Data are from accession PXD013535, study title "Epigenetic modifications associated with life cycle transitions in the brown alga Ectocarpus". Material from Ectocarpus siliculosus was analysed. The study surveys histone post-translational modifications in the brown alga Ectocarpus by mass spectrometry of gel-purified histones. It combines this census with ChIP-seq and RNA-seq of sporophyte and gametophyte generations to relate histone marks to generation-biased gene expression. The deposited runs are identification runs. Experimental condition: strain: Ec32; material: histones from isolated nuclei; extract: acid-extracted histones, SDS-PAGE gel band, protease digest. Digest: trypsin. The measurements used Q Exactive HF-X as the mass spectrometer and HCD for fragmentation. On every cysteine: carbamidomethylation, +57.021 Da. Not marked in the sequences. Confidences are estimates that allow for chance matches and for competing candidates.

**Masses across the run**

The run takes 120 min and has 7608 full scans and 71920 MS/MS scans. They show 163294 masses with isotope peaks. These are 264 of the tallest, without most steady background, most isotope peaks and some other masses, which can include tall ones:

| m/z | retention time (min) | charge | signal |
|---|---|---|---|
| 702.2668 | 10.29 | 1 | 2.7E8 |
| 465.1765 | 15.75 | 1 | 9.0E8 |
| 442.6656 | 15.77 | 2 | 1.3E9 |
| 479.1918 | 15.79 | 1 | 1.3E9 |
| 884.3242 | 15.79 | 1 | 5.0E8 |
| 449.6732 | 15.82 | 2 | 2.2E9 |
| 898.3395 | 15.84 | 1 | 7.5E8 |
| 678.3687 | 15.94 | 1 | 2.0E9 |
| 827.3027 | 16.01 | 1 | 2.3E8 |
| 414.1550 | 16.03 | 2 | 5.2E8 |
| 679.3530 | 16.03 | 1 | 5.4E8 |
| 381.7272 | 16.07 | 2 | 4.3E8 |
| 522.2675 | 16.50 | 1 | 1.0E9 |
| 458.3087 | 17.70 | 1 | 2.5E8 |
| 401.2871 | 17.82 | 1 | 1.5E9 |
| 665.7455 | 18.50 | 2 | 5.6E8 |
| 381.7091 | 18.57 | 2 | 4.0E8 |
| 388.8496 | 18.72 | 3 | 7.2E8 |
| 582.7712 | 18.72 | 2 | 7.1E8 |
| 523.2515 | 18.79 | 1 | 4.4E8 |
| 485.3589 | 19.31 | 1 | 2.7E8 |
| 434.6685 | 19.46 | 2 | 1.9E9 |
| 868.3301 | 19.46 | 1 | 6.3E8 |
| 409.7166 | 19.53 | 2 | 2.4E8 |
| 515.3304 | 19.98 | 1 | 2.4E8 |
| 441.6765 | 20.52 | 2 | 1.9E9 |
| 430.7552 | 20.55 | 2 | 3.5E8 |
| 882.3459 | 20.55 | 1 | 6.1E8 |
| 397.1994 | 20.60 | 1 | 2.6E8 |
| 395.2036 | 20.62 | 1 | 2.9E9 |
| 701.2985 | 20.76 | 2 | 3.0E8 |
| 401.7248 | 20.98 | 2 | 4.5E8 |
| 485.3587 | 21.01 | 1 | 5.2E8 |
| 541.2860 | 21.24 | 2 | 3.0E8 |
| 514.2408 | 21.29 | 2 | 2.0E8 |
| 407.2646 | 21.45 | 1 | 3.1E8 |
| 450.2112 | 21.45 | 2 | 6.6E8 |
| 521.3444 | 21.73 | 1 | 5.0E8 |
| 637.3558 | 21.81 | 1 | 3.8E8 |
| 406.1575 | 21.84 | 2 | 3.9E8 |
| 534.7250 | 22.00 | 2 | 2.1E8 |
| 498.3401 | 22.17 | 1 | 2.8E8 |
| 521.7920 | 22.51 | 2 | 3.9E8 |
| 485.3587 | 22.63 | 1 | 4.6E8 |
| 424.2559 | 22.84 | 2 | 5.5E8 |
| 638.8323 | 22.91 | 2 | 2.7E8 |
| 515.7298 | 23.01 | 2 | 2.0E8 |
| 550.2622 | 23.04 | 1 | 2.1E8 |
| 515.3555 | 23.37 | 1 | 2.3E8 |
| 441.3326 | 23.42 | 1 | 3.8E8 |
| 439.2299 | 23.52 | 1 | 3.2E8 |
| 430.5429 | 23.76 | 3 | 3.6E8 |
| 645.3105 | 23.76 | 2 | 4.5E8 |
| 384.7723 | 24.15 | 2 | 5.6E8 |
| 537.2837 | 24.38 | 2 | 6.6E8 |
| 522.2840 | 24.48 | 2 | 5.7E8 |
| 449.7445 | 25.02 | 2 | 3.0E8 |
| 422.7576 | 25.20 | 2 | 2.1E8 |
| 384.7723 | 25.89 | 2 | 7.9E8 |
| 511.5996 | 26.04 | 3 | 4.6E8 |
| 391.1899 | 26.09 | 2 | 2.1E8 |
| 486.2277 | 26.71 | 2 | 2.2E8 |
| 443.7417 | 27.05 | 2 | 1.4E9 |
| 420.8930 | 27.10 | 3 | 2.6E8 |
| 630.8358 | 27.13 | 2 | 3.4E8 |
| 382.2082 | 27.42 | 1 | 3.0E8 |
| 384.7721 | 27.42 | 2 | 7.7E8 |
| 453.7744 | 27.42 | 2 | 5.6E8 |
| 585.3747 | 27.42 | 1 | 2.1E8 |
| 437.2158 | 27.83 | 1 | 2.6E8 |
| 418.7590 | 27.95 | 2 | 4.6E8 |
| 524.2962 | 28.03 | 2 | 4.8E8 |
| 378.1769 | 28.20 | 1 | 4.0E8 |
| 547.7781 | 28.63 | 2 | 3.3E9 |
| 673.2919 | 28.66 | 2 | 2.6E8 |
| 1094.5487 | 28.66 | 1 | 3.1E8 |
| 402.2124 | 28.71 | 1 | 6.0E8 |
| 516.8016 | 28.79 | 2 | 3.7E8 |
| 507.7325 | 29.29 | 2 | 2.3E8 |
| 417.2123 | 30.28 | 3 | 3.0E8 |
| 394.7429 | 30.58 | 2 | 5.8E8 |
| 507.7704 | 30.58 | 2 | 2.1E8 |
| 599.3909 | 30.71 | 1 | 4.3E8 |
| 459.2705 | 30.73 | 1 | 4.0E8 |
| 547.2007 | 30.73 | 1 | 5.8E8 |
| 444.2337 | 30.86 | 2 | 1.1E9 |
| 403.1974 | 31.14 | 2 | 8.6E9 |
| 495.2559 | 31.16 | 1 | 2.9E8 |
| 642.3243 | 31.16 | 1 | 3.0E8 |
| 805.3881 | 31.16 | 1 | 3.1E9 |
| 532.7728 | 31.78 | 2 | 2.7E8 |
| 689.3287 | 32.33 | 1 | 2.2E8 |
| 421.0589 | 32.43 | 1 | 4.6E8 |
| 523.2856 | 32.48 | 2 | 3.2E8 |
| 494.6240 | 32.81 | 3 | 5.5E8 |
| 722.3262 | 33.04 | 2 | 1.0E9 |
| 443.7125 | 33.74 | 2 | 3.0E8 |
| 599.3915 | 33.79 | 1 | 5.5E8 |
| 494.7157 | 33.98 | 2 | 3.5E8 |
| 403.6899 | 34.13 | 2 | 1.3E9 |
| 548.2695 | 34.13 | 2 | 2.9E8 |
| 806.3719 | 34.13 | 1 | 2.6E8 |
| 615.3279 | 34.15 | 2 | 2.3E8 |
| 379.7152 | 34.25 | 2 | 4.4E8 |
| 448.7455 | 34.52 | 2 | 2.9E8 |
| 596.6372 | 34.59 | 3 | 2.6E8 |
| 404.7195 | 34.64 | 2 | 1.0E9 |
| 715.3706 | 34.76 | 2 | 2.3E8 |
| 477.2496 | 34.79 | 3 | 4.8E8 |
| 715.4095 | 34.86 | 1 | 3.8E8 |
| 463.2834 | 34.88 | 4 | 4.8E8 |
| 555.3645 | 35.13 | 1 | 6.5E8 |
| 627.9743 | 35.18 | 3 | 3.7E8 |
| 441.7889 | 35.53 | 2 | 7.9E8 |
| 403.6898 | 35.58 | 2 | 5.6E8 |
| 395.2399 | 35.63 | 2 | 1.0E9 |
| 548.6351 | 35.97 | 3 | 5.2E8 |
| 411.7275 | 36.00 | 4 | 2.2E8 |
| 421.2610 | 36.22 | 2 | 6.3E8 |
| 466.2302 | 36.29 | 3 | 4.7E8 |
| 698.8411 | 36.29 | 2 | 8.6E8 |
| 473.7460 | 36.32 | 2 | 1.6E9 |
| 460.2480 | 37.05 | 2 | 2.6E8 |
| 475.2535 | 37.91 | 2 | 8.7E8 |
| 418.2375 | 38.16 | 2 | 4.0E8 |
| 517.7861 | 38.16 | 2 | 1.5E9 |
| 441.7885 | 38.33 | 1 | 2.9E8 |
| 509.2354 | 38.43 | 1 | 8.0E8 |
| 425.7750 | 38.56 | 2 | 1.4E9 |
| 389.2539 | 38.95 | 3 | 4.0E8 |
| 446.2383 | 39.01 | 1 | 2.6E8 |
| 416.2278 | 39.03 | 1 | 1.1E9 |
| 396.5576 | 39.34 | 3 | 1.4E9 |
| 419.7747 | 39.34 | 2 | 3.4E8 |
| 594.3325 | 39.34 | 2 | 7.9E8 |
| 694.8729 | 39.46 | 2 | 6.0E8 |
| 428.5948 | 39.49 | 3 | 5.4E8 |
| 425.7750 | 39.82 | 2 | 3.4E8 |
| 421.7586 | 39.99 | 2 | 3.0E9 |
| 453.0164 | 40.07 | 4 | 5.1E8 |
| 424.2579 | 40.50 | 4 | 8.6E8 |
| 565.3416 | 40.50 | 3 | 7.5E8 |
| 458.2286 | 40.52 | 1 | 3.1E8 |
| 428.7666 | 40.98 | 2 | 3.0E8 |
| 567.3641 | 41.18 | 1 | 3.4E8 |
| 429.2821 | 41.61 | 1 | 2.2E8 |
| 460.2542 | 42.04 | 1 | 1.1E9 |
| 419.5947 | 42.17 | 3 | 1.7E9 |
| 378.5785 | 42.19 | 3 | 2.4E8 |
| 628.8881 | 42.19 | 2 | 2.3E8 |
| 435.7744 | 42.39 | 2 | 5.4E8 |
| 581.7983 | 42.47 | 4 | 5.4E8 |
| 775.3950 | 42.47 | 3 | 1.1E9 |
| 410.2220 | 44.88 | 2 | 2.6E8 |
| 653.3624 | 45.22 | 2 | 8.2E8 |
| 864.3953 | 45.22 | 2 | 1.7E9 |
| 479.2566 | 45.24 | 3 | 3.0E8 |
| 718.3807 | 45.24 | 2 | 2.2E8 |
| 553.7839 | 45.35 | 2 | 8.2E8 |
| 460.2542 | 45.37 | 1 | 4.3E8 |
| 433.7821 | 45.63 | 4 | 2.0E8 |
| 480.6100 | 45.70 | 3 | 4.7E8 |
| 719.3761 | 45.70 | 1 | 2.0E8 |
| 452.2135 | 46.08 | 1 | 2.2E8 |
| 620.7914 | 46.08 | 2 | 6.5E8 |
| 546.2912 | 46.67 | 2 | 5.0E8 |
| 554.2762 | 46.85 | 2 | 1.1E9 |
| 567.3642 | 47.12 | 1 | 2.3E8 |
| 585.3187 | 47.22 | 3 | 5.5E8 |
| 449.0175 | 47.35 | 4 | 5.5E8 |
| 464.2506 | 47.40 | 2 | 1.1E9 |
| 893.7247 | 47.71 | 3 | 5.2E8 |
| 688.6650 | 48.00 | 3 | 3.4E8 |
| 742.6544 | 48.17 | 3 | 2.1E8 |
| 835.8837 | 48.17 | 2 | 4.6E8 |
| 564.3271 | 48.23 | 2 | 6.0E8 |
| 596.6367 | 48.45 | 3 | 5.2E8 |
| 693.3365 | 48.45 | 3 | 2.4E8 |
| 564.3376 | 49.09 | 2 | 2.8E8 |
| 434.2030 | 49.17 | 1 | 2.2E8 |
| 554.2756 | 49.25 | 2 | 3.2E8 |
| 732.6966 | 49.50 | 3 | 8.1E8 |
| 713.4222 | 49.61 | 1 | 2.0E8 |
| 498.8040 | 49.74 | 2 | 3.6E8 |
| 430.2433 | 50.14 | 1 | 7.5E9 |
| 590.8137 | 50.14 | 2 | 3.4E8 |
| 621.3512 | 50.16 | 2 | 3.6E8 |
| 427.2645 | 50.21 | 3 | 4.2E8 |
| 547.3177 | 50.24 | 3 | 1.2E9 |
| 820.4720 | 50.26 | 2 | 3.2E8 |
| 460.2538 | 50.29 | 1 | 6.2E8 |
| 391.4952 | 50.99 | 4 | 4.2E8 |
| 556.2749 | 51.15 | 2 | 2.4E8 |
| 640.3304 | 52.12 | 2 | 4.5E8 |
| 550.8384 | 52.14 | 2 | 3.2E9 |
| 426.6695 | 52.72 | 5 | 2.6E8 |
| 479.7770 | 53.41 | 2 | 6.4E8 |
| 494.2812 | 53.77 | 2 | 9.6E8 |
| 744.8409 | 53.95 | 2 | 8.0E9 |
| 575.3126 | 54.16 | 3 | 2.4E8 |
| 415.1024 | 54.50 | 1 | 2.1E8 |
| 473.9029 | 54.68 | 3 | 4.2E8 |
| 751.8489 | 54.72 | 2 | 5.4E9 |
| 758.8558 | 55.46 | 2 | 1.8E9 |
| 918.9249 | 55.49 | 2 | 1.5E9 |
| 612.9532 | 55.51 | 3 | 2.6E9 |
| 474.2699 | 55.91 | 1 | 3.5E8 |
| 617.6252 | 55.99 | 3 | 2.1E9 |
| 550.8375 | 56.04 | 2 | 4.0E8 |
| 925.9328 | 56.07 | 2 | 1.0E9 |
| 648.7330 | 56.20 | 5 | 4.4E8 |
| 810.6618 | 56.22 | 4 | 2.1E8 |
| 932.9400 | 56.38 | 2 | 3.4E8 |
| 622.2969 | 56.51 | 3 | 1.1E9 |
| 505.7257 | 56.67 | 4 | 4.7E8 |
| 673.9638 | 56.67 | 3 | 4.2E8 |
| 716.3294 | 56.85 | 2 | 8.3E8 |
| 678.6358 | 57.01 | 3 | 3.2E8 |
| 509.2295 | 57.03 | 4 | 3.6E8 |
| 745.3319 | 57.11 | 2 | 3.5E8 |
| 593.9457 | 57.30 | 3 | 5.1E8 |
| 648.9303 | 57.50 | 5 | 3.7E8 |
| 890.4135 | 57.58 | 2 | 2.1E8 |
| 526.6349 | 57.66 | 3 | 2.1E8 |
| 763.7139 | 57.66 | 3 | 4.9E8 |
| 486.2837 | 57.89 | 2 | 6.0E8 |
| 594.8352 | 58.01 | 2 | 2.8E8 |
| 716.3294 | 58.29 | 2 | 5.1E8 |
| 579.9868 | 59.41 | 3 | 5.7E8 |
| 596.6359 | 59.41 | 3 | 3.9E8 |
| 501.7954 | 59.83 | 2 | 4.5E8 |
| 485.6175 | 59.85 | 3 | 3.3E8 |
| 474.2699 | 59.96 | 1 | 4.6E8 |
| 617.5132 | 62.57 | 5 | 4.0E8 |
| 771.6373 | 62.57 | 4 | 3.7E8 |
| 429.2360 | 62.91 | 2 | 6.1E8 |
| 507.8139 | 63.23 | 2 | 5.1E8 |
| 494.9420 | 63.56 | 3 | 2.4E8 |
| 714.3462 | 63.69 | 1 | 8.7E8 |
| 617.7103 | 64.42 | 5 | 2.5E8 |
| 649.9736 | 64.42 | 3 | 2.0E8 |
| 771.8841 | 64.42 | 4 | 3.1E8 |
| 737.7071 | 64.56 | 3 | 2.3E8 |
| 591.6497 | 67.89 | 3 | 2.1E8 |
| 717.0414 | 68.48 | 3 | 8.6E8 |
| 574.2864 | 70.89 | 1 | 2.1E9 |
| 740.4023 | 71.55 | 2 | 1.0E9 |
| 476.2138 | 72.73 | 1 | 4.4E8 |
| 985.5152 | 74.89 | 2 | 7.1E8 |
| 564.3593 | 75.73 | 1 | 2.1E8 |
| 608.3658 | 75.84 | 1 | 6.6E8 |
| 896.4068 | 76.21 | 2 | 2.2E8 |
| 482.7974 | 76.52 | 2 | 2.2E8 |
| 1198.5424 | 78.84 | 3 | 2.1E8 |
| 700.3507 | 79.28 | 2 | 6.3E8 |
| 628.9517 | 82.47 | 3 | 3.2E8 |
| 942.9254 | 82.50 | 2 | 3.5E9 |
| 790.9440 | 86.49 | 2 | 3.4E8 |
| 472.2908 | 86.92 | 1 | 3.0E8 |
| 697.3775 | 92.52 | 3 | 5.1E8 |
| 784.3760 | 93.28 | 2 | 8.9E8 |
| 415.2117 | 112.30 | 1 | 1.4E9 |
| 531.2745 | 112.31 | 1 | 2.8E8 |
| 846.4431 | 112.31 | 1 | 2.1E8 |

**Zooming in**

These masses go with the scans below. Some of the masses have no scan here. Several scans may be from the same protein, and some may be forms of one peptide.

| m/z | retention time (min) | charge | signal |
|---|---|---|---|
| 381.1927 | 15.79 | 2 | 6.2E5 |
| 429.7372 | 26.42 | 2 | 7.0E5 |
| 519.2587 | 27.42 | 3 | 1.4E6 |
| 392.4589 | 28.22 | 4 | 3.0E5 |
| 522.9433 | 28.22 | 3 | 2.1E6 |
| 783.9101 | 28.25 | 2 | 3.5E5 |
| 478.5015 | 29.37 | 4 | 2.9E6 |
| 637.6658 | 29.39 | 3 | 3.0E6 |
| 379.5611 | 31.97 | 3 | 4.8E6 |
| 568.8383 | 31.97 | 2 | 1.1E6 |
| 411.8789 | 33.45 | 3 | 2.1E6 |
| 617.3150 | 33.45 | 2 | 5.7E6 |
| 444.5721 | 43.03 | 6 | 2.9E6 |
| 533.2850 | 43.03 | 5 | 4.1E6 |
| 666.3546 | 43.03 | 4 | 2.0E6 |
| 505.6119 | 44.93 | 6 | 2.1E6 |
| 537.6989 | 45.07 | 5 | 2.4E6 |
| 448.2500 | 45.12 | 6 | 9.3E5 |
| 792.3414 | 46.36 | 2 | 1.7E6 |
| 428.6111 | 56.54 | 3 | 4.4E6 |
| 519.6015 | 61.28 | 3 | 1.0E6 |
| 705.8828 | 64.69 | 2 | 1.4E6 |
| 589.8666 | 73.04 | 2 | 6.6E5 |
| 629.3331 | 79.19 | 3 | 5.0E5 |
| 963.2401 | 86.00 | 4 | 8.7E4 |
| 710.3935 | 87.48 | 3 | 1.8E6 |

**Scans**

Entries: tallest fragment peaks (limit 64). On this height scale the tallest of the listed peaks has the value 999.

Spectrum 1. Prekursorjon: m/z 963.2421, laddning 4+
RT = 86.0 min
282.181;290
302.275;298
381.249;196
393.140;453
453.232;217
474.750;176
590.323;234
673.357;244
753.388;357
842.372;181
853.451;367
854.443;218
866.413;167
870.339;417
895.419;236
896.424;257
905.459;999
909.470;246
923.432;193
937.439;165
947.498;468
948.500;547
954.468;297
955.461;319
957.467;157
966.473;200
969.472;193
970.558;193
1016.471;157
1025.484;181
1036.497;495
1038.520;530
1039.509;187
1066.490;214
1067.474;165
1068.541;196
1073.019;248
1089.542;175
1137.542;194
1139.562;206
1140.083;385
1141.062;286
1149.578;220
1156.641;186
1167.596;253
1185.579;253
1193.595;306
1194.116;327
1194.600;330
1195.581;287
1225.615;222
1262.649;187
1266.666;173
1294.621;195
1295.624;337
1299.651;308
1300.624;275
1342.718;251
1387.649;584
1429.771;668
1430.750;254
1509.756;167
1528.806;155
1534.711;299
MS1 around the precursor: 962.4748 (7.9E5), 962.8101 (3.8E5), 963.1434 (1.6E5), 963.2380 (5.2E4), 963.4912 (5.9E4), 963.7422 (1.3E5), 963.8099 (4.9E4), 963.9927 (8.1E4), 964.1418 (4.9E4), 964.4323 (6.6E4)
Proposed peptide: VISVPVPGVDDEAGEPQQEQTIEAVLIMPPHQGGGGAK
Confidence in the match: tentative
Protein: acylaminoacyl-peptidase (Esi_0207_0039, D7FQR6), if the peptide is right
Fragment ions: 905.459 y10 | 1036.497 y11 | 1193.595 y23^2 | 282.181 b3-H2O | 1149.578 y12 | 453.232 y10^2 | 381.249 b4-H2O | 1262.649 y13

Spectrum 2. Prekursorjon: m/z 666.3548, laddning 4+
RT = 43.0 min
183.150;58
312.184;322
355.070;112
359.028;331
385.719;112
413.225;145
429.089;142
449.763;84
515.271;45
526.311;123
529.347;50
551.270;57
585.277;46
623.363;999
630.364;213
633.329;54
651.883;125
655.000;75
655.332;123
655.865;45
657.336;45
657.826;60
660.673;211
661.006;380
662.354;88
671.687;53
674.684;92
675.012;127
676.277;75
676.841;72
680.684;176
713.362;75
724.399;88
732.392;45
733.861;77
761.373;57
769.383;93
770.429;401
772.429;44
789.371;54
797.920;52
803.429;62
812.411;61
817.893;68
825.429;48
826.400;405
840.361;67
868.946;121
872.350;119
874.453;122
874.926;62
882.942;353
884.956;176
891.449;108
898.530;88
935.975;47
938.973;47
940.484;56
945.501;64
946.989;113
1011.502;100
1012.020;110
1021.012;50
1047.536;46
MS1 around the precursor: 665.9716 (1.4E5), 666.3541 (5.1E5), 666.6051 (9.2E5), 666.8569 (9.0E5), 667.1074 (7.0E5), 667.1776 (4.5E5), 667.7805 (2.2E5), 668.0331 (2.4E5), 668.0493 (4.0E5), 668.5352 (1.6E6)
Proposed peptide: DTKRPDVQQFHNANIKFPLTHR
Confidence in the match: confident
Protein: Ribosomal protein L18 (Esi_0321_0011, D8LL36)
Fragment ions: 623.363 y5 | 826.400 b14^2 | 770.429 y6 | 882.942 b15^2 | 680.684 b17^3 | 413.225 y3 | 526.311 y4 | 946.989 b16^2 | 385.719 y6^2 | 1012.020 b17-NH3^2 | 769.383 b13^2 | 898.530 y7 | 724.399 y12^2 | 449.763 y7^2 | 733.861 b12^2 | 713.362 b6 | 676.841 b11^2 | 817.893 b14-NH3^2 | 551.270 b14^3 | 940.484 b8 | 655.865 y11^2

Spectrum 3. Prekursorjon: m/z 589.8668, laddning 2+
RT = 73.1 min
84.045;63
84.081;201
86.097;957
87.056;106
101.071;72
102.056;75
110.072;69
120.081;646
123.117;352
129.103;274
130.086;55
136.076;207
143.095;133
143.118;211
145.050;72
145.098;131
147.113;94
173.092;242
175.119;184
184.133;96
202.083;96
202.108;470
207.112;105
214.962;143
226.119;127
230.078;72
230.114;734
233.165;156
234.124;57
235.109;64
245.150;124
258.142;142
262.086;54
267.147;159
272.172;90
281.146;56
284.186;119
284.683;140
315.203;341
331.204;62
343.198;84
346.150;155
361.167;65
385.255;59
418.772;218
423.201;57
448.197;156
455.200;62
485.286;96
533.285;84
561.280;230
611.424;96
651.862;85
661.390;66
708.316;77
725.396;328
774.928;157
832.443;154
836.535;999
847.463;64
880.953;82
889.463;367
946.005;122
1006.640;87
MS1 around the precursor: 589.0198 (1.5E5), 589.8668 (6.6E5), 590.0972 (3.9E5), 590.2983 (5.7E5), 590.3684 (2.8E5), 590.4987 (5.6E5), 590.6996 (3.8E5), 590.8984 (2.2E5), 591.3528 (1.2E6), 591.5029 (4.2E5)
Proposed peptide: TAGIPQLLLPR
Confidence in the match: confident
Protein: Uncharacterized protein (Esi_0143_0016, D7FKB8)
Fragment ions: 836.535 y7 | 86.097 L/I immonium | 230.114 b3 | 315.203 a4 | 173.092 b2 | 418.772 y7^2 | 175.119 y1 | 145.098 a2 | 611.424 y5 | 272.172 y2 | 1006.640 y9 | 343.198 b4 | 101.071 Q immonium | 84.045 Q-NH3 immonium | 385.255 y3
Further peaks fit a co-eluting peptide: RGM[Oxidation]SIM[Oxidation]NSFINDVFERVAGESGKLTR, 5+, precursor 590.10. Ions: 361.167 b3 | 448.197 b4 | 561.280 b5 | 708.316 b6 | 847.463 y8

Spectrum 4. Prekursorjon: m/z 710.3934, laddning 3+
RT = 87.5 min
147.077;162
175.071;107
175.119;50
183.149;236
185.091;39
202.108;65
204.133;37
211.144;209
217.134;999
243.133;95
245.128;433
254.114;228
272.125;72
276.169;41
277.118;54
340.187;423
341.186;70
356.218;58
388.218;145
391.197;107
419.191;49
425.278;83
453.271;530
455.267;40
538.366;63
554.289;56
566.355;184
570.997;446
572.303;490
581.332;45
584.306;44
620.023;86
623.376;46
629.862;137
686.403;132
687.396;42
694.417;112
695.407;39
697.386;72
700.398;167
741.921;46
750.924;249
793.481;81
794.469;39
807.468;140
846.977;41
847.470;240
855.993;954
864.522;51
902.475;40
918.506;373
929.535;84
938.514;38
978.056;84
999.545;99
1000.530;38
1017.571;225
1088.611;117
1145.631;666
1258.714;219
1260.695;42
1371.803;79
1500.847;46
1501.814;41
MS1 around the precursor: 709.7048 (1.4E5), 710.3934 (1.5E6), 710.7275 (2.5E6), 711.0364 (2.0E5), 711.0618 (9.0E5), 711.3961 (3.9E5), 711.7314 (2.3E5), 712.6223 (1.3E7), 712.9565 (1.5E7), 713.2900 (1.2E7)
Proposed peptide: SSPFPLELIGAVAFKPSPSGK
Confidence in the match: confident
Protein: acylaminoacyl-peptidase (Esi_0207_0039, D7FQR6)
Fragment ions: 217.134 internal PF-CO | 855.993 y17^2 | 1145.631 y12 | 453.271 internal PLEL | 572.303 y6 | 245.128 internal PF | 340.187 internal PLE | 918.506 y9 | 750.924 y15^2 | 847.470 y8 | 183.149 internal PL-CO | 254.114 b3-H2O | 1017.571 y10 | 1258.714 y13 | 211.144 internal PL | 566.355 internal PLELI | 700.398 y7 | 147.077 a2 | 388.218 y4 | 807.468 y16^2 | 629.862 y13^2 | 686.403 y14^2 | 1088.611 y11 | 391.197 a4 | 175.071 b2 | 243.133 internal LE | 620.023 y18^3 | 929.535 y18^2 | 978.056 y19^2 | 1371.803 y14 | 272.125 b3 | 356.218 internal LEL | 554.289 y6-H2O | 419.191 b4 | 741.921 y15-H2O^2 | 1500.847 y15 | 623.376 internal PLELIG | 584.306 internal PFPLE | 846.977 y17-H2O^2 | 276.169 internal FK | 455.267 internal PFPL | 185.091 internal SP | 204.133 y2

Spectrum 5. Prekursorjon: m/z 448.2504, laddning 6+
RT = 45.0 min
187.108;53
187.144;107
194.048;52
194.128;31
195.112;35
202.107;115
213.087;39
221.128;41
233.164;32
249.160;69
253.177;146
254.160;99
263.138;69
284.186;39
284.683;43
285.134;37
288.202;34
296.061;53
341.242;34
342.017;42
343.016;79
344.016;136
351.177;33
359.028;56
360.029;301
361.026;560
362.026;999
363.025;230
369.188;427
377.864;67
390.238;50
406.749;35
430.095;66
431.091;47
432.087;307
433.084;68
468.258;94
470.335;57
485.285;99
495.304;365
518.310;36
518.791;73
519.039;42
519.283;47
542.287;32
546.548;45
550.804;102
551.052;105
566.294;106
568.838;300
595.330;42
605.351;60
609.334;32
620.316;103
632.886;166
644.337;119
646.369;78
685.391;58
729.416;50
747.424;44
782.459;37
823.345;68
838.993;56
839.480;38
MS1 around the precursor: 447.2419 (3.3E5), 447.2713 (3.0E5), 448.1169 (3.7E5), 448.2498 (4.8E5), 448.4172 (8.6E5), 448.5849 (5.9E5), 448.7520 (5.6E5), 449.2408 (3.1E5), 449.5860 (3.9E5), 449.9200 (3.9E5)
Proposed peptide: RPDVQQFHNANIKFPLTHRLPR
Confidence in the match: fairly confident
Protein: Ribosomal protein L18 (Esi_0321_0011, D8LL36)
Fragment ions: 369.188 b3 | 495.304 y8^2 | 568.838 y9^2 | 632.886 y10^2 | 254.160 b2 | 468.258 b4 | 605.351 y15^3 | 838.993 y14^2 | 390.238 y6^2 | 351.177 b3-H2O

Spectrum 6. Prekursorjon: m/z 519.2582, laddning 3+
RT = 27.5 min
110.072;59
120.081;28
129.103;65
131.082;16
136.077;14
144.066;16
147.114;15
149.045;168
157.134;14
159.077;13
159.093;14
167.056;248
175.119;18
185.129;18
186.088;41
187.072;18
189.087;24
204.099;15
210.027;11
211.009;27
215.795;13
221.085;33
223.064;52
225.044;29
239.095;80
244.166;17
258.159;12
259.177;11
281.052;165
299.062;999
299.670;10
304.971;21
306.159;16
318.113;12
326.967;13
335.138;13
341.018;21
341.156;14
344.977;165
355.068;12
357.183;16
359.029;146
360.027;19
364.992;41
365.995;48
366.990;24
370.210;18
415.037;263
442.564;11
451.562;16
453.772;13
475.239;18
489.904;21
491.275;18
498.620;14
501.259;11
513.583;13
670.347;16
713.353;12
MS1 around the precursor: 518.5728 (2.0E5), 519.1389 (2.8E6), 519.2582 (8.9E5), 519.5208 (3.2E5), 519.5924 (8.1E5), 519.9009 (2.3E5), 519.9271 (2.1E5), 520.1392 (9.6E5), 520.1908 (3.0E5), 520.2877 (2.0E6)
Proposed peptide: DTKRPDVQQFHNA
Confidence in the match: leaning
Protein: Ribosomal protein L18 (Esi_0321_0011, D8LL36), if the peptide is right
Fragment ions: 110.072 H immonium | 186.088 y2-H2O | 120.081 F immonium | 189.087 a2 | 187.072 y2-NH3 | 357.183 b6^2 | 670.347 y11^2 | 204.099 y2 | 341.156 y3 | 513.583 precursor-NH3^3 | 713.353 b6 | 299.670 b5^2

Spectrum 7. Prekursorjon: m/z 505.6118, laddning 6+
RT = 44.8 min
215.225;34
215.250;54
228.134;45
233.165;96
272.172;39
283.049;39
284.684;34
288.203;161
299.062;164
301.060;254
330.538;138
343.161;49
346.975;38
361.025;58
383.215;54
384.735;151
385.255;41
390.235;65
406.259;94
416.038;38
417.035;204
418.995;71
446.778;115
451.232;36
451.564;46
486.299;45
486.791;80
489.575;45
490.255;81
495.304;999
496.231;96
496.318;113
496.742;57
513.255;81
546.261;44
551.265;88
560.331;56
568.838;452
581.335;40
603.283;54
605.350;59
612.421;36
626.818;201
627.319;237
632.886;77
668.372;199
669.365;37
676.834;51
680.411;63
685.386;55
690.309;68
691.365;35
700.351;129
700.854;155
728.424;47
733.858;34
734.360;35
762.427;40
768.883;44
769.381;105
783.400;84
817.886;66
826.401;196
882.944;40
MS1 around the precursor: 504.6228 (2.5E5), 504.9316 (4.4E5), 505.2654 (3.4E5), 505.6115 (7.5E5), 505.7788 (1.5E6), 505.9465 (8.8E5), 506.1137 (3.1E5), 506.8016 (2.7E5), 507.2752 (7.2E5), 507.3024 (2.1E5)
Relative to scan 5, the neutral mass is about 344.17 Da heavier. The peaks in common include that scan's y6^2, y8^2, y9^2, y10^2 and y15^3.
Proposed peptide: DTKRPDVQQFHNANIKFPLTHRLPR
Confidence in the match: confident
Protein: Ribosomal protein L18 (Esi_0321_0011, D8LL36)
Fragment ions: 495.304 y8^2 | 568.838 y9^2 | 826.401 b14^2 | 330.538 y8^3 | 446.778 y7^2 | 769.381 b13^2 | 551.265 b14^3 | 513.255 b13^3 | 486.791 y8-NH3^2 | 632.886 y10^2 | 817.886 b14-NH3^2 | 390.235 y6^2 | 605.350 y15^3 | 560.331 y9-NH3^2 | 676.834 b11^2 | 343.161 internal DVQ | 451.564 b11^3 | 486.299 y8-H2O^2 | 489.575 b12^3 | 228.134 internal VQ | 385.255 y3 | 882.944 b15^2 | 762.427 y6-NH3 | 272.172 y2 | 734.360 b12^2 isotope | 733.858 b12^2

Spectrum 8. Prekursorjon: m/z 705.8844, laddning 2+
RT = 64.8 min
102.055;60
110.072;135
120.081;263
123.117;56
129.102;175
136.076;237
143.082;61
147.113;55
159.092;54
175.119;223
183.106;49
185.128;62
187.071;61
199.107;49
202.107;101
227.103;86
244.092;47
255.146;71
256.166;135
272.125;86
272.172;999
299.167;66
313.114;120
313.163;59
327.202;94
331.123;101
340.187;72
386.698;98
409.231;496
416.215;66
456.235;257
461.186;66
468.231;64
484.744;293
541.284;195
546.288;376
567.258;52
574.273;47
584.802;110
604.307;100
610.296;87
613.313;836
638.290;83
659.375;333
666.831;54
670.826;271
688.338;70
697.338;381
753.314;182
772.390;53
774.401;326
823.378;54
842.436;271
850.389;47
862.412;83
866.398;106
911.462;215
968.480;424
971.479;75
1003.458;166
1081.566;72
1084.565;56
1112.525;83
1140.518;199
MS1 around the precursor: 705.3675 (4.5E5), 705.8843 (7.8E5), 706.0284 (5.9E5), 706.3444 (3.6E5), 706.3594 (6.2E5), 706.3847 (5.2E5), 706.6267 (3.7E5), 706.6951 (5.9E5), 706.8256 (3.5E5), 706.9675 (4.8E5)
Proposed peptide: AALALEPEALDAAR
Confidence in the match: fairly confident
Protein: acylaminoacyl-peptidase (Esi_0207_0039, D7FQR6)
Fragment ions: 842.436 y8 | 175.119 y1 | 256.166 b3 | 327.202 b4 | 971.479 y9 | 143.082 b2 | 102.055 E immonium | 1084.565 y10

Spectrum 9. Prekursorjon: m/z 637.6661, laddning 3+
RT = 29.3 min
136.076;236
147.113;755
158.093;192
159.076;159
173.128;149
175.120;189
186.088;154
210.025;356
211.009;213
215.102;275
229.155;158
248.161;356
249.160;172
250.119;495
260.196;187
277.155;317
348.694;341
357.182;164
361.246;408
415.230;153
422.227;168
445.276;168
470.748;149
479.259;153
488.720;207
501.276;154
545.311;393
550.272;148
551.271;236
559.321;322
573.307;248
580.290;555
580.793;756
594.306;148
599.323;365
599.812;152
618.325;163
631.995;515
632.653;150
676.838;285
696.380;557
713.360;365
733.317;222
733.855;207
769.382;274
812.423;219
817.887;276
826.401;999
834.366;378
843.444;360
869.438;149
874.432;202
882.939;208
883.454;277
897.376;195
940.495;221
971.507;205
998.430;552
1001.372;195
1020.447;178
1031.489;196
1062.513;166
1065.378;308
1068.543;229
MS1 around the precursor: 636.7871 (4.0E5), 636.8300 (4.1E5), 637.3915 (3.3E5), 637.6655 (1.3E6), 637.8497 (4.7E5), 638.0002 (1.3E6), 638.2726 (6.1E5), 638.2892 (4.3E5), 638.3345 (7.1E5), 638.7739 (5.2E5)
Compared with scan 2, this peptide measures about 751.41 Da lighter. Shared peaks include that scan's b6, b8, b11^2, b12^2, b13^2, b14^2 and b15^2. Moved by the same mass, divided by the ion's charge: that scan's y7 to 147.113 (y1 here), y12^2 to 348.694 (y6^2 here).
Proposed peptide: DTKRPDVQQFHNANIK
Confidence in the match: confident
Protein: Ribosomal protein L18 (Esi_0321_0011, D8LL36)
Fragment ions: 826.401 b14^2 | 147.113 y1 | 696.380 y6 | 631.995 precursor-NH3^3 | 713.360 b6 | 599.323 y15^3 | 843.444 y7 | 348.694 y6^2 | 559.321 y5 | 676.838 b11^2 | 817.887 b14-NH3^2 | 215.102 internal DV | 769.382 b13^2 | 1068.543 b9 | 940.495 b8 | 812.423 b7 | 882.939 b15^2 | 733.855 b12^2 | 971.507 y8 | 874.432 b15-NH3^2 | 158.093 internal NA-CO | 260.196 y2 | 445.276 y4 | 422.227 y7^2 | 357.182 b6^2 | 186.088 internal NA | 501.276 b4 | 599.812 y10^2 | 470.748 b8^2

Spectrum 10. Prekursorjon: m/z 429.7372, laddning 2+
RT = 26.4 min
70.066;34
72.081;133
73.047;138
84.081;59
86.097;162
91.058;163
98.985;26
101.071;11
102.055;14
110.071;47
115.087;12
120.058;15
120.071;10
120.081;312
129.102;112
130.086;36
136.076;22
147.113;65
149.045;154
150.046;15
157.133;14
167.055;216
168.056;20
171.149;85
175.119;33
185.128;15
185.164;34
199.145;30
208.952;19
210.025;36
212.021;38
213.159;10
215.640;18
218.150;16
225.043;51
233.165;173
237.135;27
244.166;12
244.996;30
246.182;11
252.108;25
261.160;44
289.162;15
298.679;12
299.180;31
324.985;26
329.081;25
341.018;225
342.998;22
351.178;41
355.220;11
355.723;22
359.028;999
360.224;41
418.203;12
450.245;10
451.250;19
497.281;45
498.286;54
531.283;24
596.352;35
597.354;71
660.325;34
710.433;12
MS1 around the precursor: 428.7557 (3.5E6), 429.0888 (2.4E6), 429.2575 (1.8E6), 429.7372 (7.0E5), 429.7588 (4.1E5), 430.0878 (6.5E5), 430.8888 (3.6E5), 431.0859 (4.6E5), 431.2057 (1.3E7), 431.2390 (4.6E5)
Proposed peptide: VVEIENR
Confidence in the match: fairly confident
Protein: indole-3-glycerol-phosphate synthase (IGPS, D8LBG8)
Fragment ions: 86.097 L/I immonium | 72.081 V immonium | 171.149 a2 | 660.325 y5 | 175.119 y1 | 199.145 b2 | 531.283 y4 | 289.162 y2 | 102.055 E immonium | 418.203 y3

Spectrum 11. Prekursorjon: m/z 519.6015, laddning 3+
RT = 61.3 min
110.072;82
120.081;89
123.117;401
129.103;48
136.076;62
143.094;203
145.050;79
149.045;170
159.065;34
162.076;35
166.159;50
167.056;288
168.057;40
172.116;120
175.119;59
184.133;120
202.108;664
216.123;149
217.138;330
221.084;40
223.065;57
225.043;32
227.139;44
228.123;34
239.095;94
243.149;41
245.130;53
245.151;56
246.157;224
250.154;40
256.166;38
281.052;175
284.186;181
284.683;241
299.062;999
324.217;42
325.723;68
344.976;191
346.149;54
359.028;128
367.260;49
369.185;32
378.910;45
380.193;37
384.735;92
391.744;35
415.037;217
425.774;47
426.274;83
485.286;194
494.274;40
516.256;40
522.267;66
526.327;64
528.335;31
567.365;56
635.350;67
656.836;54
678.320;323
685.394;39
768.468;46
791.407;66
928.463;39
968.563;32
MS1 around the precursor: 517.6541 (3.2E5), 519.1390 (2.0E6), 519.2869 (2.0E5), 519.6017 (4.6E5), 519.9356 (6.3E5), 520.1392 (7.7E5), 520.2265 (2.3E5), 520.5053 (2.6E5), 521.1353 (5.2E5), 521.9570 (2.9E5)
Proposed peptide: MLAALEHLPGYDAR
Confidence in the match: fairly confident
Protein: Uncharacterized protein (Esi_0143_0016, D7FKB8)
Fragment ions: 217.138 a2 | 678.320 y6 | 246.157 y2 | 110.072 H immonium | 791.407 y7 | 136.076 Y immonium | 175.119 y1 | 656.836 y12^2 | 245.130 b2 | 928.463 y8

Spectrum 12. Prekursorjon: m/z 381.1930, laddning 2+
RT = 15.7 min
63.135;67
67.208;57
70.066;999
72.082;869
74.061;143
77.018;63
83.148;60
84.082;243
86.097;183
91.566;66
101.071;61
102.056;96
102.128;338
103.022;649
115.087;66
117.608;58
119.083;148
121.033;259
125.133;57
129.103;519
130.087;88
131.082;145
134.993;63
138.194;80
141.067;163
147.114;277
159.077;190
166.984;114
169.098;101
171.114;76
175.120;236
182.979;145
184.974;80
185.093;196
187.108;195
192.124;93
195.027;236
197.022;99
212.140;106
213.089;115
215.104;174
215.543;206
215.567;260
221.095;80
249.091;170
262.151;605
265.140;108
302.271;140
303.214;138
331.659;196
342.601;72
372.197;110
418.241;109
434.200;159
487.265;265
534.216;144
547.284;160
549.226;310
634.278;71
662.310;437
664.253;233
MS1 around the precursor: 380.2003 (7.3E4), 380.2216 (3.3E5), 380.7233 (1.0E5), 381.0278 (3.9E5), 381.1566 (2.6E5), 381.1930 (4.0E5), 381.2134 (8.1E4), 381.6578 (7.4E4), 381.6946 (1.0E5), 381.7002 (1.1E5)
Proposed peptide: not identified

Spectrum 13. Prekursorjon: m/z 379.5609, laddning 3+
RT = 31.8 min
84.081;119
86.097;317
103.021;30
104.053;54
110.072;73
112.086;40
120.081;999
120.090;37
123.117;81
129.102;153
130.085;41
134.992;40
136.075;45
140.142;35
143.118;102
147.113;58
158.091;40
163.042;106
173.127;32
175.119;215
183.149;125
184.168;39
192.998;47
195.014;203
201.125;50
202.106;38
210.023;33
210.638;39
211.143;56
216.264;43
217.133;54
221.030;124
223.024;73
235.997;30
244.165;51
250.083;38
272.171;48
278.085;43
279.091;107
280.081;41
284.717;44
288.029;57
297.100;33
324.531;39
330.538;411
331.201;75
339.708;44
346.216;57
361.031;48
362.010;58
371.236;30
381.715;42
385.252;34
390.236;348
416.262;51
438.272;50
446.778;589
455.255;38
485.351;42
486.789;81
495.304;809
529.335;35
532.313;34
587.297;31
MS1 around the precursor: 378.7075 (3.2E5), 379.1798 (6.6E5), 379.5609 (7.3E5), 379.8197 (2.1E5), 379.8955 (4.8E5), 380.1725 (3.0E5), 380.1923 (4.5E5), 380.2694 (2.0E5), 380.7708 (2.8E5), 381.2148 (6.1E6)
Compared with scan 7, the neutral mass is about 1891.97 Da lighter. Recurring here: scan 7's y2, y3, y6^2, y7^2, y8^2 and y8^3.
Proposed peptide: FPLTHRLPR
Confidence in the match: fairly confident
Protein: Ribosomal protein L18 (Esi_0321_0011, D8LL36)
Fragment ions: 120.081 F immonium | 495.304 y8^2 | 446.778 y7^2 | 330.538 y8^3 | 390.236 y6^2 | 86.097 L/I immonium | 175.119 y1 | 183.149 internal PL-CO | 486.789 y8-NH3^2 | 331.201 y5-NH3^2 | 110.072 H immonium | 211.143 internal PL | 217.133 a2 | 272.171 y2 | 339.708 y5^2 | 112.086 R-NH3 immonium | 158.091 y1-NH3 | 385.252 y3

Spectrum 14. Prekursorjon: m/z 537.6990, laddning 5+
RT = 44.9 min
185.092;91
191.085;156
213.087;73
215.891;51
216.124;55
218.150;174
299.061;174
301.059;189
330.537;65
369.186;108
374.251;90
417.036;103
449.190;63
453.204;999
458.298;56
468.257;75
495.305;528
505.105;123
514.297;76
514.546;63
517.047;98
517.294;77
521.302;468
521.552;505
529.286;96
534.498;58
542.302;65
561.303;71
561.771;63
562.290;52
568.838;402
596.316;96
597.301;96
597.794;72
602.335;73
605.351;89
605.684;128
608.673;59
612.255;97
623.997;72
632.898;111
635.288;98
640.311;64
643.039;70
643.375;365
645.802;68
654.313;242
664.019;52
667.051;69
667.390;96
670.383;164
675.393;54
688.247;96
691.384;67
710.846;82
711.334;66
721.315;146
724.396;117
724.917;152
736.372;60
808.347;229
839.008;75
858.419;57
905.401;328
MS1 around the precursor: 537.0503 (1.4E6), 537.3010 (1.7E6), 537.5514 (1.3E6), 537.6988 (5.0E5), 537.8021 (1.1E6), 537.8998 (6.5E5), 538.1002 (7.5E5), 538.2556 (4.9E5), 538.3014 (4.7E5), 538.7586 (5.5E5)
Same neutral mass as scan 5, at another charge and at about the same time. The peaks in common include that scan's b3, b4, y8^2, y9^2, y10^2 and y15^3.
Proposed peptide: RPDVQQFHNANIKFPLTHRLPR
Confidence in the match: fairly confident
Protein: Ribosomal protein L18 (Esi_0321_0011, D8LL36)
Fragment ions: 495.305 y8^2 | 568.838 y9^2 | 654.313 b11^2 | 605.684 y15^3 isotope | 632.898 y10^2 | 369.186 b3 | 597.301 b10^2 | 596.316 b5 | 605.351 y15^3 | 710.846 b12^2 | 468.257 b4 | 645.802 b11-NH3^2 | 330.537 y8^3 | 561.771 b9^2

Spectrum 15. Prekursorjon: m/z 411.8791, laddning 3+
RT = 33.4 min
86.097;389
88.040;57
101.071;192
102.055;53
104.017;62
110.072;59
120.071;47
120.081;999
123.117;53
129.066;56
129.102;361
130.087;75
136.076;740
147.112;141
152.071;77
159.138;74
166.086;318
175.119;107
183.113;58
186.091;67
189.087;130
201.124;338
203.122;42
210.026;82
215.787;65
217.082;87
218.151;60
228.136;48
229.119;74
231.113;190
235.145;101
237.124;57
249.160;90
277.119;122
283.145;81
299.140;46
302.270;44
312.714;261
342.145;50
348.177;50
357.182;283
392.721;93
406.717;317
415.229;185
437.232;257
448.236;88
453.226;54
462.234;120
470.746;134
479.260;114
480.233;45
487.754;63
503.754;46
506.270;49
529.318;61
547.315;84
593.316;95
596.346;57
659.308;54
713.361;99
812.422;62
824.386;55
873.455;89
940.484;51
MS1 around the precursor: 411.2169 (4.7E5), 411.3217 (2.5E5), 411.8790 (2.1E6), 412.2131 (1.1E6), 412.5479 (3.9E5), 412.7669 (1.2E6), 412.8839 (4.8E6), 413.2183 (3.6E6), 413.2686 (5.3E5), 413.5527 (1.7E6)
Against scan 9, the neutral mass is about 677.36 Da lighter. Recurring here: scan 9's b6, b6^2, b7, b8 and b8^2. Moved by the same mass: that scan's y7 to 166.086 (y1 here).
Proposed peptide: DTKRPDVQQF
Confidence in the match: confident
Protein: Ribosomal protein L18 (Esi_0321_0011, D8LL36)
Fragment ions: 120.081 F immonium | 166.086 y1 | 406.717 b7^2 | 357.182 b6^2 | 101.071 Q immonium | 470.746 b8^2 | 189.087 a2 | 277.119 y2-NH3 | 462.234 b8-NH3^2 | 713.361 b6 | 217.082 b2 | 812.422 b7 | 88.040 a1 | 940.484 b8 | 348.177 b6-H2O^2

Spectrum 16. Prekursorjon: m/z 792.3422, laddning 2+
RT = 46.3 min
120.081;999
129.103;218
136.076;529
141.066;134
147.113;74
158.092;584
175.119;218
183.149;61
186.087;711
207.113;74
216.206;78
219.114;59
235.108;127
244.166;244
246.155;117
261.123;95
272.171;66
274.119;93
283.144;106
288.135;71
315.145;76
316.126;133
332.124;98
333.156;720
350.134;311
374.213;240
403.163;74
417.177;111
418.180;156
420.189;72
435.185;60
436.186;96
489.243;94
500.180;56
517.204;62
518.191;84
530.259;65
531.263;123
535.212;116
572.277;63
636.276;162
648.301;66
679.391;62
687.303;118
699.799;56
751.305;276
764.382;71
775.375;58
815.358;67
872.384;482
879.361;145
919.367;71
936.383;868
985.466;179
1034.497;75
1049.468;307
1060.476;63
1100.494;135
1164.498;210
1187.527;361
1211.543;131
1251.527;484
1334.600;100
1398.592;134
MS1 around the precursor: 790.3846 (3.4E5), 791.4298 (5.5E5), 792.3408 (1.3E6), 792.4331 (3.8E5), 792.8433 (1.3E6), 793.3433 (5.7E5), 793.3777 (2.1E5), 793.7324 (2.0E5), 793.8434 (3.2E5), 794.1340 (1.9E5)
Proposed peptide: NAFSDLGQDM[Oxidation]DQAR
Confidence in the match: confident
Protein: Uncharacterized protein (Esi_0143_0016, D7FKB8)
Fragment ions: 120.081 F immonium | 936.383 y8 | 333.156 b3 | 186.087 b2 | 158.092 a2 | 1251.527 y11 | 872.384 y8-CH4SO | 1187.527 y11-CH4SO | 350.134 internal FSD | 1049.468 y9 | 751.305 y6 | 374.213 y3 | 175.119 y1 | 1164.498 y10 | 985.466 y9-CH4SO | 636.276 y5 | 879.361 y7 | 1100.494 y10-CH4SO | 1398.592 y12 | 316.126 b3-NH3 | 235.108 internal FS | 687.303 b7-H2O | 246.155 y2 | 535.212 b5 | 1334.600 y12-CH4SO | 332.124 internal FSD-H2O | 489.243 y4 | 518.191 b5-NH3 | 315.145 b3-H2O | 403.163 b4-NH3 | 207.113 internal FS-CO | 420.189 b4 | 919.367 y8-NH3 | 815.358 b8-H2O | 648.301 b6 | 572.277 y5-CH4SO | 517.204 b5-H2O | 219.114 internal AF | 699.799 y12^2

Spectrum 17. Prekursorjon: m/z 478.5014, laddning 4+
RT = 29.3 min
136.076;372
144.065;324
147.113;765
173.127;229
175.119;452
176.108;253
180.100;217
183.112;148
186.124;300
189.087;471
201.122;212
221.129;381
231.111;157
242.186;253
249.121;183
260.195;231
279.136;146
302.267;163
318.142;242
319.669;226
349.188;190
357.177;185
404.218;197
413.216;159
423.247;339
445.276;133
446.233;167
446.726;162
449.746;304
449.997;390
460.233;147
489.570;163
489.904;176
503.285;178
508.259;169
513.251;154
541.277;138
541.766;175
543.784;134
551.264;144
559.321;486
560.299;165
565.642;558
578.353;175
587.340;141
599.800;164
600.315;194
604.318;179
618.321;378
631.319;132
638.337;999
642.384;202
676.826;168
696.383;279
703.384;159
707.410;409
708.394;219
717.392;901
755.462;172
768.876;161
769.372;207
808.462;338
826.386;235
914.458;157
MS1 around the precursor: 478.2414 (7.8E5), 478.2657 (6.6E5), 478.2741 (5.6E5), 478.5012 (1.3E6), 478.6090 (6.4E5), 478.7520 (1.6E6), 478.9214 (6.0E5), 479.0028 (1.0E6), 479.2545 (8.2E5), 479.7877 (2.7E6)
Same neutral mass as scan 9, in a different charge state and at about the same time. The peaks in common include scan 9's b11^2, b13^2, b14^2, y1, y2, y4, y5 and y6.
Proposed peptide: DTKRPDVQQFHNANIK
Confidence in the match: confident
Protein: Ribosomal protein L18 (Esi_0321_0011, D8LL36)
Fragment ions: 147.113 y1 | 565.642 y14^3 | 559.321 y5 | 189.087 a2 | 696.383 y6 | 242.186 y2-H2O | 826.386 b14^2 | 260.195 y2 | 769.372 b13^2 | 357.177 b6^2 | 489.904 b12^3 isotope | 541.766 y9-NH3^2 | 676.826 b11^2 | 599.800 b10-NH3^2 | 489.570 b12^3 | 513.251 b13^3 | 551.264 b14^3 | 445.276 y4

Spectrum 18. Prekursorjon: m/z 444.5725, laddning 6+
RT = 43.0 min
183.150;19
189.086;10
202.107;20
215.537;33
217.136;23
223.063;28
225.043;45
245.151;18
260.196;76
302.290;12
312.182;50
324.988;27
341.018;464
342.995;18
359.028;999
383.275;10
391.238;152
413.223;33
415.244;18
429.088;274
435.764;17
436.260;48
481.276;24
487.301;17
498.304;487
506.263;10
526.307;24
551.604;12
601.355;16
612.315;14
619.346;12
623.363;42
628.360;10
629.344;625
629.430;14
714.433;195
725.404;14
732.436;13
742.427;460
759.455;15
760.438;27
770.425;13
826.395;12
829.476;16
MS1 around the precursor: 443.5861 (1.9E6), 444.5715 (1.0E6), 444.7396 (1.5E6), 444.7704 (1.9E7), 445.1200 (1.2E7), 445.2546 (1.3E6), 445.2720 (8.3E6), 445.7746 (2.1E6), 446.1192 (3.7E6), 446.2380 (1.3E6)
Same neutral mass as scan 2, at another charge and at about the same time. Recurring here: scan 2's b14^2, y3, y4, y5 and y6.
Proposed peptide: DTKRPDVQQFHNANIKFPLTHR
Confidence in the match: fairly confident
Protein: Ribosomal protein L18 (Esi_0321_0011, D8LL36)
Fragment ions: 623.363 y5 | 413.223 y3 | 526.307 y4 | 770.425 y6 | 826.395 b14^2 | 189.086 a2

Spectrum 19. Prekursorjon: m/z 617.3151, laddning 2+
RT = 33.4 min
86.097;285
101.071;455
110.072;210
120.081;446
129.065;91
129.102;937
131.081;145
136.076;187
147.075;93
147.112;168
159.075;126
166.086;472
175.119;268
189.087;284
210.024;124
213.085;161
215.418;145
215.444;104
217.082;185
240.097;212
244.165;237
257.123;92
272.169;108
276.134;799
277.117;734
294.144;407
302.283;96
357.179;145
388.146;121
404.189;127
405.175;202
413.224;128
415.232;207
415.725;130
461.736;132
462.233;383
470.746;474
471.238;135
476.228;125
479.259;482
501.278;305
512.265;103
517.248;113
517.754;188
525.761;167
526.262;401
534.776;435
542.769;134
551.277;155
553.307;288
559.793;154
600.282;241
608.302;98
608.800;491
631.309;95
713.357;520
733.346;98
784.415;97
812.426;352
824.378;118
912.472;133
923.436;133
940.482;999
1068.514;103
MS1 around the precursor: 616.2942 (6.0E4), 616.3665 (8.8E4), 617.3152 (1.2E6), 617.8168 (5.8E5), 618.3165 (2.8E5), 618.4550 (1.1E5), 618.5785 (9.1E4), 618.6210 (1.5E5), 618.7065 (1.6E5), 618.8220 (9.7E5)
The same neutral mass as scan 15, in a different charge state and at about the same time. The peaks in common include that scan's b2, b6, b6^2, b7, b8, b8^2 and y1.
Proposed peptide: DTKRPDVQQF
Confidence in the match: confident
Protein: Ribosomal protein L18 (Esi_0321_0011, D8LL36)
Fragment ions: 940.482 b8 | 276.134 y2-H2O | 277.117 y2-NH3 | 713.357 b6 | 608.800 precursor-NH3^2 | 470.746 b8^2 | 166.086 y1 | 101.071 Q immonium | 120.081 F immonium | 534.776 b9^2 | 294.144 y2 | 526.262 b9-NH3^2 | 462.233 b8-NH3^2 | 812.426 b7 | 501.278 b4 | 189.087 a2 | 405.175 y3-NH3 | 217.082 b2 | 213.085 internal PD | 559.793 y9^2 | 357.179 b6^2 | 461.736 b8-H2O^2 | 404.189 y3-H2O | 608.302 precursor-H2O^2 | 733.346 y6 | 257.123 internal QQ

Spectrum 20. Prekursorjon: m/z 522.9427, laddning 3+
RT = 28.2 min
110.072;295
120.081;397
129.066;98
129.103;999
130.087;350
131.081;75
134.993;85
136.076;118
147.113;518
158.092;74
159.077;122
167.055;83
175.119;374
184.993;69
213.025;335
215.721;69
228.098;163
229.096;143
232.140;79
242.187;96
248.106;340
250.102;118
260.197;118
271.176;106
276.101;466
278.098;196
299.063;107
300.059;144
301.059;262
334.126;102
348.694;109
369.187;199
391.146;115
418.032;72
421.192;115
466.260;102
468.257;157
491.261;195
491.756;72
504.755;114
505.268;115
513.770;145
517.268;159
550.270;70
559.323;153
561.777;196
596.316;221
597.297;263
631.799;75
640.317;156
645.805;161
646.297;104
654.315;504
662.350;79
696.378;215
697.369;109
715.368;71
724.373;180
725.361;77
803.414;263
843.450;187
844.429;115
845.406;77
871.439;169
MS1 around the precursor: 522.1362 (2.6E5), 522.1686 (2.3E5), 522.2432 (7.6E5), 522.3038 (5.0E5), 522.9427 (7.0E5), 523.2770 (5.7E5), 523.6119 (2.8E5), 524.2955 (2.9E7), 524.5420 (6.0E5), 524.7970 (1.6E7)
Compared with scan 9, this peptide measures about 344.17 Da lighter. Recurring here: scan 9's y1, y2, y5, y6, y6^2 and y7. Shifted by that mass, divided by the ion's charge: that scan's b6 to 369.187 (b3 here), b7 to 468.257 (b4 here), b8 to 596.316 (b5 here), b9 to 724.373 (b6 here), b11^2 to 504.755 (b8^2 here).
Proposed peptide: RPDVQQFHNANIK
Confidence in the match: confident
Protein: Ribosomal protein L18 (Esi_0321_0011, D8LL36)
Fragment ions: 129.103 y1-H2O | 147.113 y1 | 654.315 b11^2 | 120.081 F immonium | 130.087 y1-NH3 | 110.072 H immonium | 597.297 b10^2 | 596.316 b5 | 696.378 y6 | 369.187 b3 | 561.777 b9^2 | 843.450 y7 | 724.373 b6 | 871.439 b7 | 645.805 b11-NH3^2 | 517.268 precursor-NH3^3 | 468.257 b4 | 559.323 y5 | 260.197 y2 | 504.755 b8^2 | 348.694 y6^2 | 242.187 y2-H2O

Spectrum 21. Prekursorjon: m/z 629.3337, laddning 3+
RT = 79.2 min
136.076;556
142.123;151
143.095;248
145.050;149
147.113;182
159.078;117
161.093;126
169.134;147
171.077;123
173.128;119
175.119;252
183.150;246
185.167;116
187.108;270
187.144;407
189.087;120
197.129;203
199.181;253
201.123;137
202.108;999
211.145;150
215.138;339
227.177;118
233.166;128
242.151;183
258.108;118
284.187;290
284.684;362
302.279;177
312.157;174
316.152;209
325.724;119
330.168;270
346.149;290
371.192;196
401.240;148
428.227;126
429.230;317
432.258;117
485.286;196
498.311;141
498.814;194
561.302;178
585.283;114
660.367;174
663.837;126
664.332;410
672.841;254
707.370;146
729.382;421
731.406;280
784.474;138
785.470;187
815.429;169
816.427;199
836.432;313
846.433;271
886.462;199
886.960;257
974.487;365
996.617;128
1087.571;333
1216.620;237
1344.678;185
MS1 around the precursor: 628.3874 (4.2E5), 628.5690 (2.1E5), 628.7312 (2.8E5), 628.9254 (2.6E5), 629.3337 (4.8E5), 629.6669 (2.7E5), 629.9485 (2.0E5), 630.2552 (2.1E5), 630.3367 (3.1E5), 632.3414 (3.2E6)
Proposed peptide: LTDVIQELQDAVEKER
Confidence in the match: confident
Protein: Uncharacterized protein (Esi_0143_0016, D7FKB8)
Fragment ions: 729.382 y12^2 | 664.332 y11-NH3^2 | 187.144 a2 | 974.487 y8 | 215.138 b2 | 1087.571 y9 | 429.230 b4 | 836.432 y14^2 | 731.406 y6 | 846.433 y7 | 330.168 b3 | 886.960 y15^2 | 672.841 y11^2 | 175.119 y1 | 1216.620 y10 | 316.152 internal TDV | 197.129 b2-H2O | 371.192 internal IQE | 1344.678 y11 | 242.151 internal IQ | 561.302 y4 | 312.157 b3-H2O | 660.367 y5 | 401.240 a4 | 663.837 y11-H2O^2 | 258.108 internal QE | 432.258 y3

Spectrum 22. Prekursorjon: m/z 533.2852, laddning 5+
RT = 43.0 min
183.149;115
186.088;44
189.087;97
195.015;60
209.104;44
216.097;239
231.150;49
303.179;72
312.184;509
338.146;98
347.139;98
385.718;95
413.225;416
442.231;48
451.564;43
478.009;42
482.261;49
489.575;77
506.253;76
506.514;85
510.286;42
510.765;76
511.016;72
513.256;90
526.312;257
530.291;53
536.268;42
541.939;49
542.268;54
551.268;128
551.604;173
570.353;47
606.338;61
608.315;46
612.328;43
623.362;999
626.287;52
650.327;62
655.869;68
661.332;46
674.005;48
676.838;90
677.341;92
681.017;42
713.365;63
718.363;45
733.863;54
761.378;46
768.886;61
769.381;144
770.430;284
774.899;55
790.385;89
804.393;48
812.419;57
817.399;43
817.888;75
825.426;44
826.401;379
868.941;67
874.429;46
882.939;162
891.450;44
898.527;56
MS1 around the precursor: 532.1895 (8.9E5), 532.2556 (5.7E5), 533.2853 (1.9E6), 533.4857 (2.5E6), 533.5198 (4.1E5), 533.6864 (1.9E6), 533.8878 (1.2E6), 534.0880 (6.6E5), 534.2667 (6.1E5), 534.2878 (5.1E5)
The same neutral mass as scan 2, in a different charge state and at about the same time. Recurring here: that scan's b15^2, y3, y4, y5, y6, y6^2, y7 and y11^2.
Proposed peptide: DTKRPDVQQFHNANIKFPLTHR
Confidence in the match: confident
Protein: Ribosomal protein L18 (Esi_0321_0011, D8LL36)
Fragment ions: 623.362 y5 | 312.184 y2 | 413.225 y3 | 826.401 b14^2 | 770.430 y6 | 526.312 y4 | 551.604 b14^3 isotope | 882.939 b15^2 | 769.381 b13^2 | 551.268 b14^3 | 189.087 a2 | 385.718 y6^2 | 677.341 b11^2 isotope | 513.256 b13^3 | 676.838 b11^2 | 489.575 b12^3 | 817.888 b14-NH3^2 | 303.179 y5-H2O^2 | 655.869 y11^2 | 713.365 b6 | 606.338 y5-NH3 | 812.419 b7 | 898.527 y7 | 733.863 b12^2 | 608.315 b10^2 | 874.429 b15-NH3^2 | 186.088 internal NA | 451.564 b11^3 | 817.399 b14-H2O^2

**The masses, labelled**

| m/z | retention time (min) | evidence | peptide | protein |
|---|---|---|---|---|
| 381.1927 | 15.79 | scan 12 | unassigned | - |
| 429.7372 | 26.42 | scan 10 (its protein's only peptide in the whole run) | VVEIENR | IGPS (rests on one peptide) |
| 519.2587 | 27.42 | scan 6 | DTKRPDVQQFHNA (uncertain) | Ribosomal protein L18 (D8LL36), if the peptide is right |
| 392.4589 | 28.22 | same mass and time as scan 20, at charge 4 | RPDVQQFHNANIK | Ribosomal protein L18 (D8LL36) |
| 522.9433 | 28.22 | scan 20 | RPDVQQFHNANIK | Ribosomal protein L18 (D8LL36) |
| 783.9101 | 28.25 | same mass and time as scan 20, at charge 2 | RPDVQQFHNANIK | Ribosomal protein L18 (D8LL36) |
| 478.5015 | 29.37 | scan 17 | DTKRPDVQQFHNANIK | Ribosomal protein L18 (D8LL36) |
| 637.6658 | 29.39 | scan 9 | DTKRPDVQQFHNANIK | Ribosomal protein L18 (D8LL36) |
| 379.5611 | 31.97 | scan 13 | FPLTHRLPR | Ribosomal protein L18 (D8LL36) |
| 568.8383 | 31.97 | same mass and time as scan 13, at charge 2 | FPLTHRLPR | Ribosomal protein L18 (D8LL36) |
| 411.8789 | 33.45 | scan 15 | DTKRPDVQQF | Ribosomal protein L18 (D8LL36) |
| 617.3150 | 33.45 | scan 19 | DTKRPDVQQF | Ribosomal protein L18 (D8LL36) |
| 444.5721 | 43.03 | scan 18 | DTKRPDVQQFHNANIKFPLTHR | Ribosomal protein L18 (D8LL36) |
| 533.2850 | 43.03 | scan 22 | DTKRPDVQQFHNANIKFPLTHR | Ribosomal protein L18 (D8LL36) |
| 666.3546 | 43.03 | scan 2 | DTKRPDVQQFHNANIKFPLTHR | Ribosomal protein L18 (D8LL36) |
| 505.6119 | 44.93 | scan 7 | DTKRPDVQQFHNANIKFPLTHRLPR | Ribosomal protein L18 (D8LL36) |
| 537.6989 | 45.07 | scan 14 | RPDVQQFHNANIKFPLTHRLPR | Ribosomal protein L18 (D8LL36) |
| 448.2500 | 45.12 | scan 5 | RPDVQQFHNANIKFPLTHRLPR | Ribosomal protein L18 (D8LL36) |
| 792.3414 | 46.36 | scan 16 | NAFSDLGQDM[Oxidation]DQAR | Uncharacterized protein (D7FKB8) |
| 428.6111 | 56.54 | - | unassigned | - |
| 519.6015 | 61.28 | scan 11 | MLAALEHLPGYDAR | Uncharacterized protein (D7FKB8) |
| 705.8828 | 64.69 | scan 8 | AALALEPEALDAAR | acylaminoacyl-peptidase (D7FQR6) |
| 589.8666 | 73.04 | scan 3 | TAGIPQLLLPR | Uncharacterized protein (D7FKB8) |
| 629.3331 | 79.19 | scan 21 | LTDVIQELQDAVEKER | Uncharacterized protein (D7FKB8) |
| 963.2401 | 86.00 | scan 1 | VISVPVPGVDDEAGEPQQEQTIEAVLIMPPHQGGGGAK (uncertain) | acylaminoacyl-peptidase (D7FQR6), if the peptide is right |
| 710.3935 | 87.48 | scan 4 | SSPFPLELIGAVAFKPSPSGK | acylaminoacyl-peptidase (D7FQR6) |

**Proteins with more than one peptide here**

- Scans 2, 5, 7, 9, 13, 14, 15, 17, 18, 19, 20 and 22: 7 peptides of Ribosomal protein L18 (Esi_0321_0011, D8LL36). These scans cover residues 194-218 of its 238 residues. Scan 6 may belong here too.
- Scans 3, 11, 16 and 21: 4 peptides of Uncharacterized protein (Esi_0143_0016, D7FKB8). These scans cover residues 39-54, 107-117 and 361-388 of its 421 residues.
- Scans 4 and 8: 2 peptides of acylaminoacyl-peptidase (Esi_0207_0039, D7FQR6). These scans cover residues 52-72 and 617-630 of its 785 residues. Scan 1 may belong here too.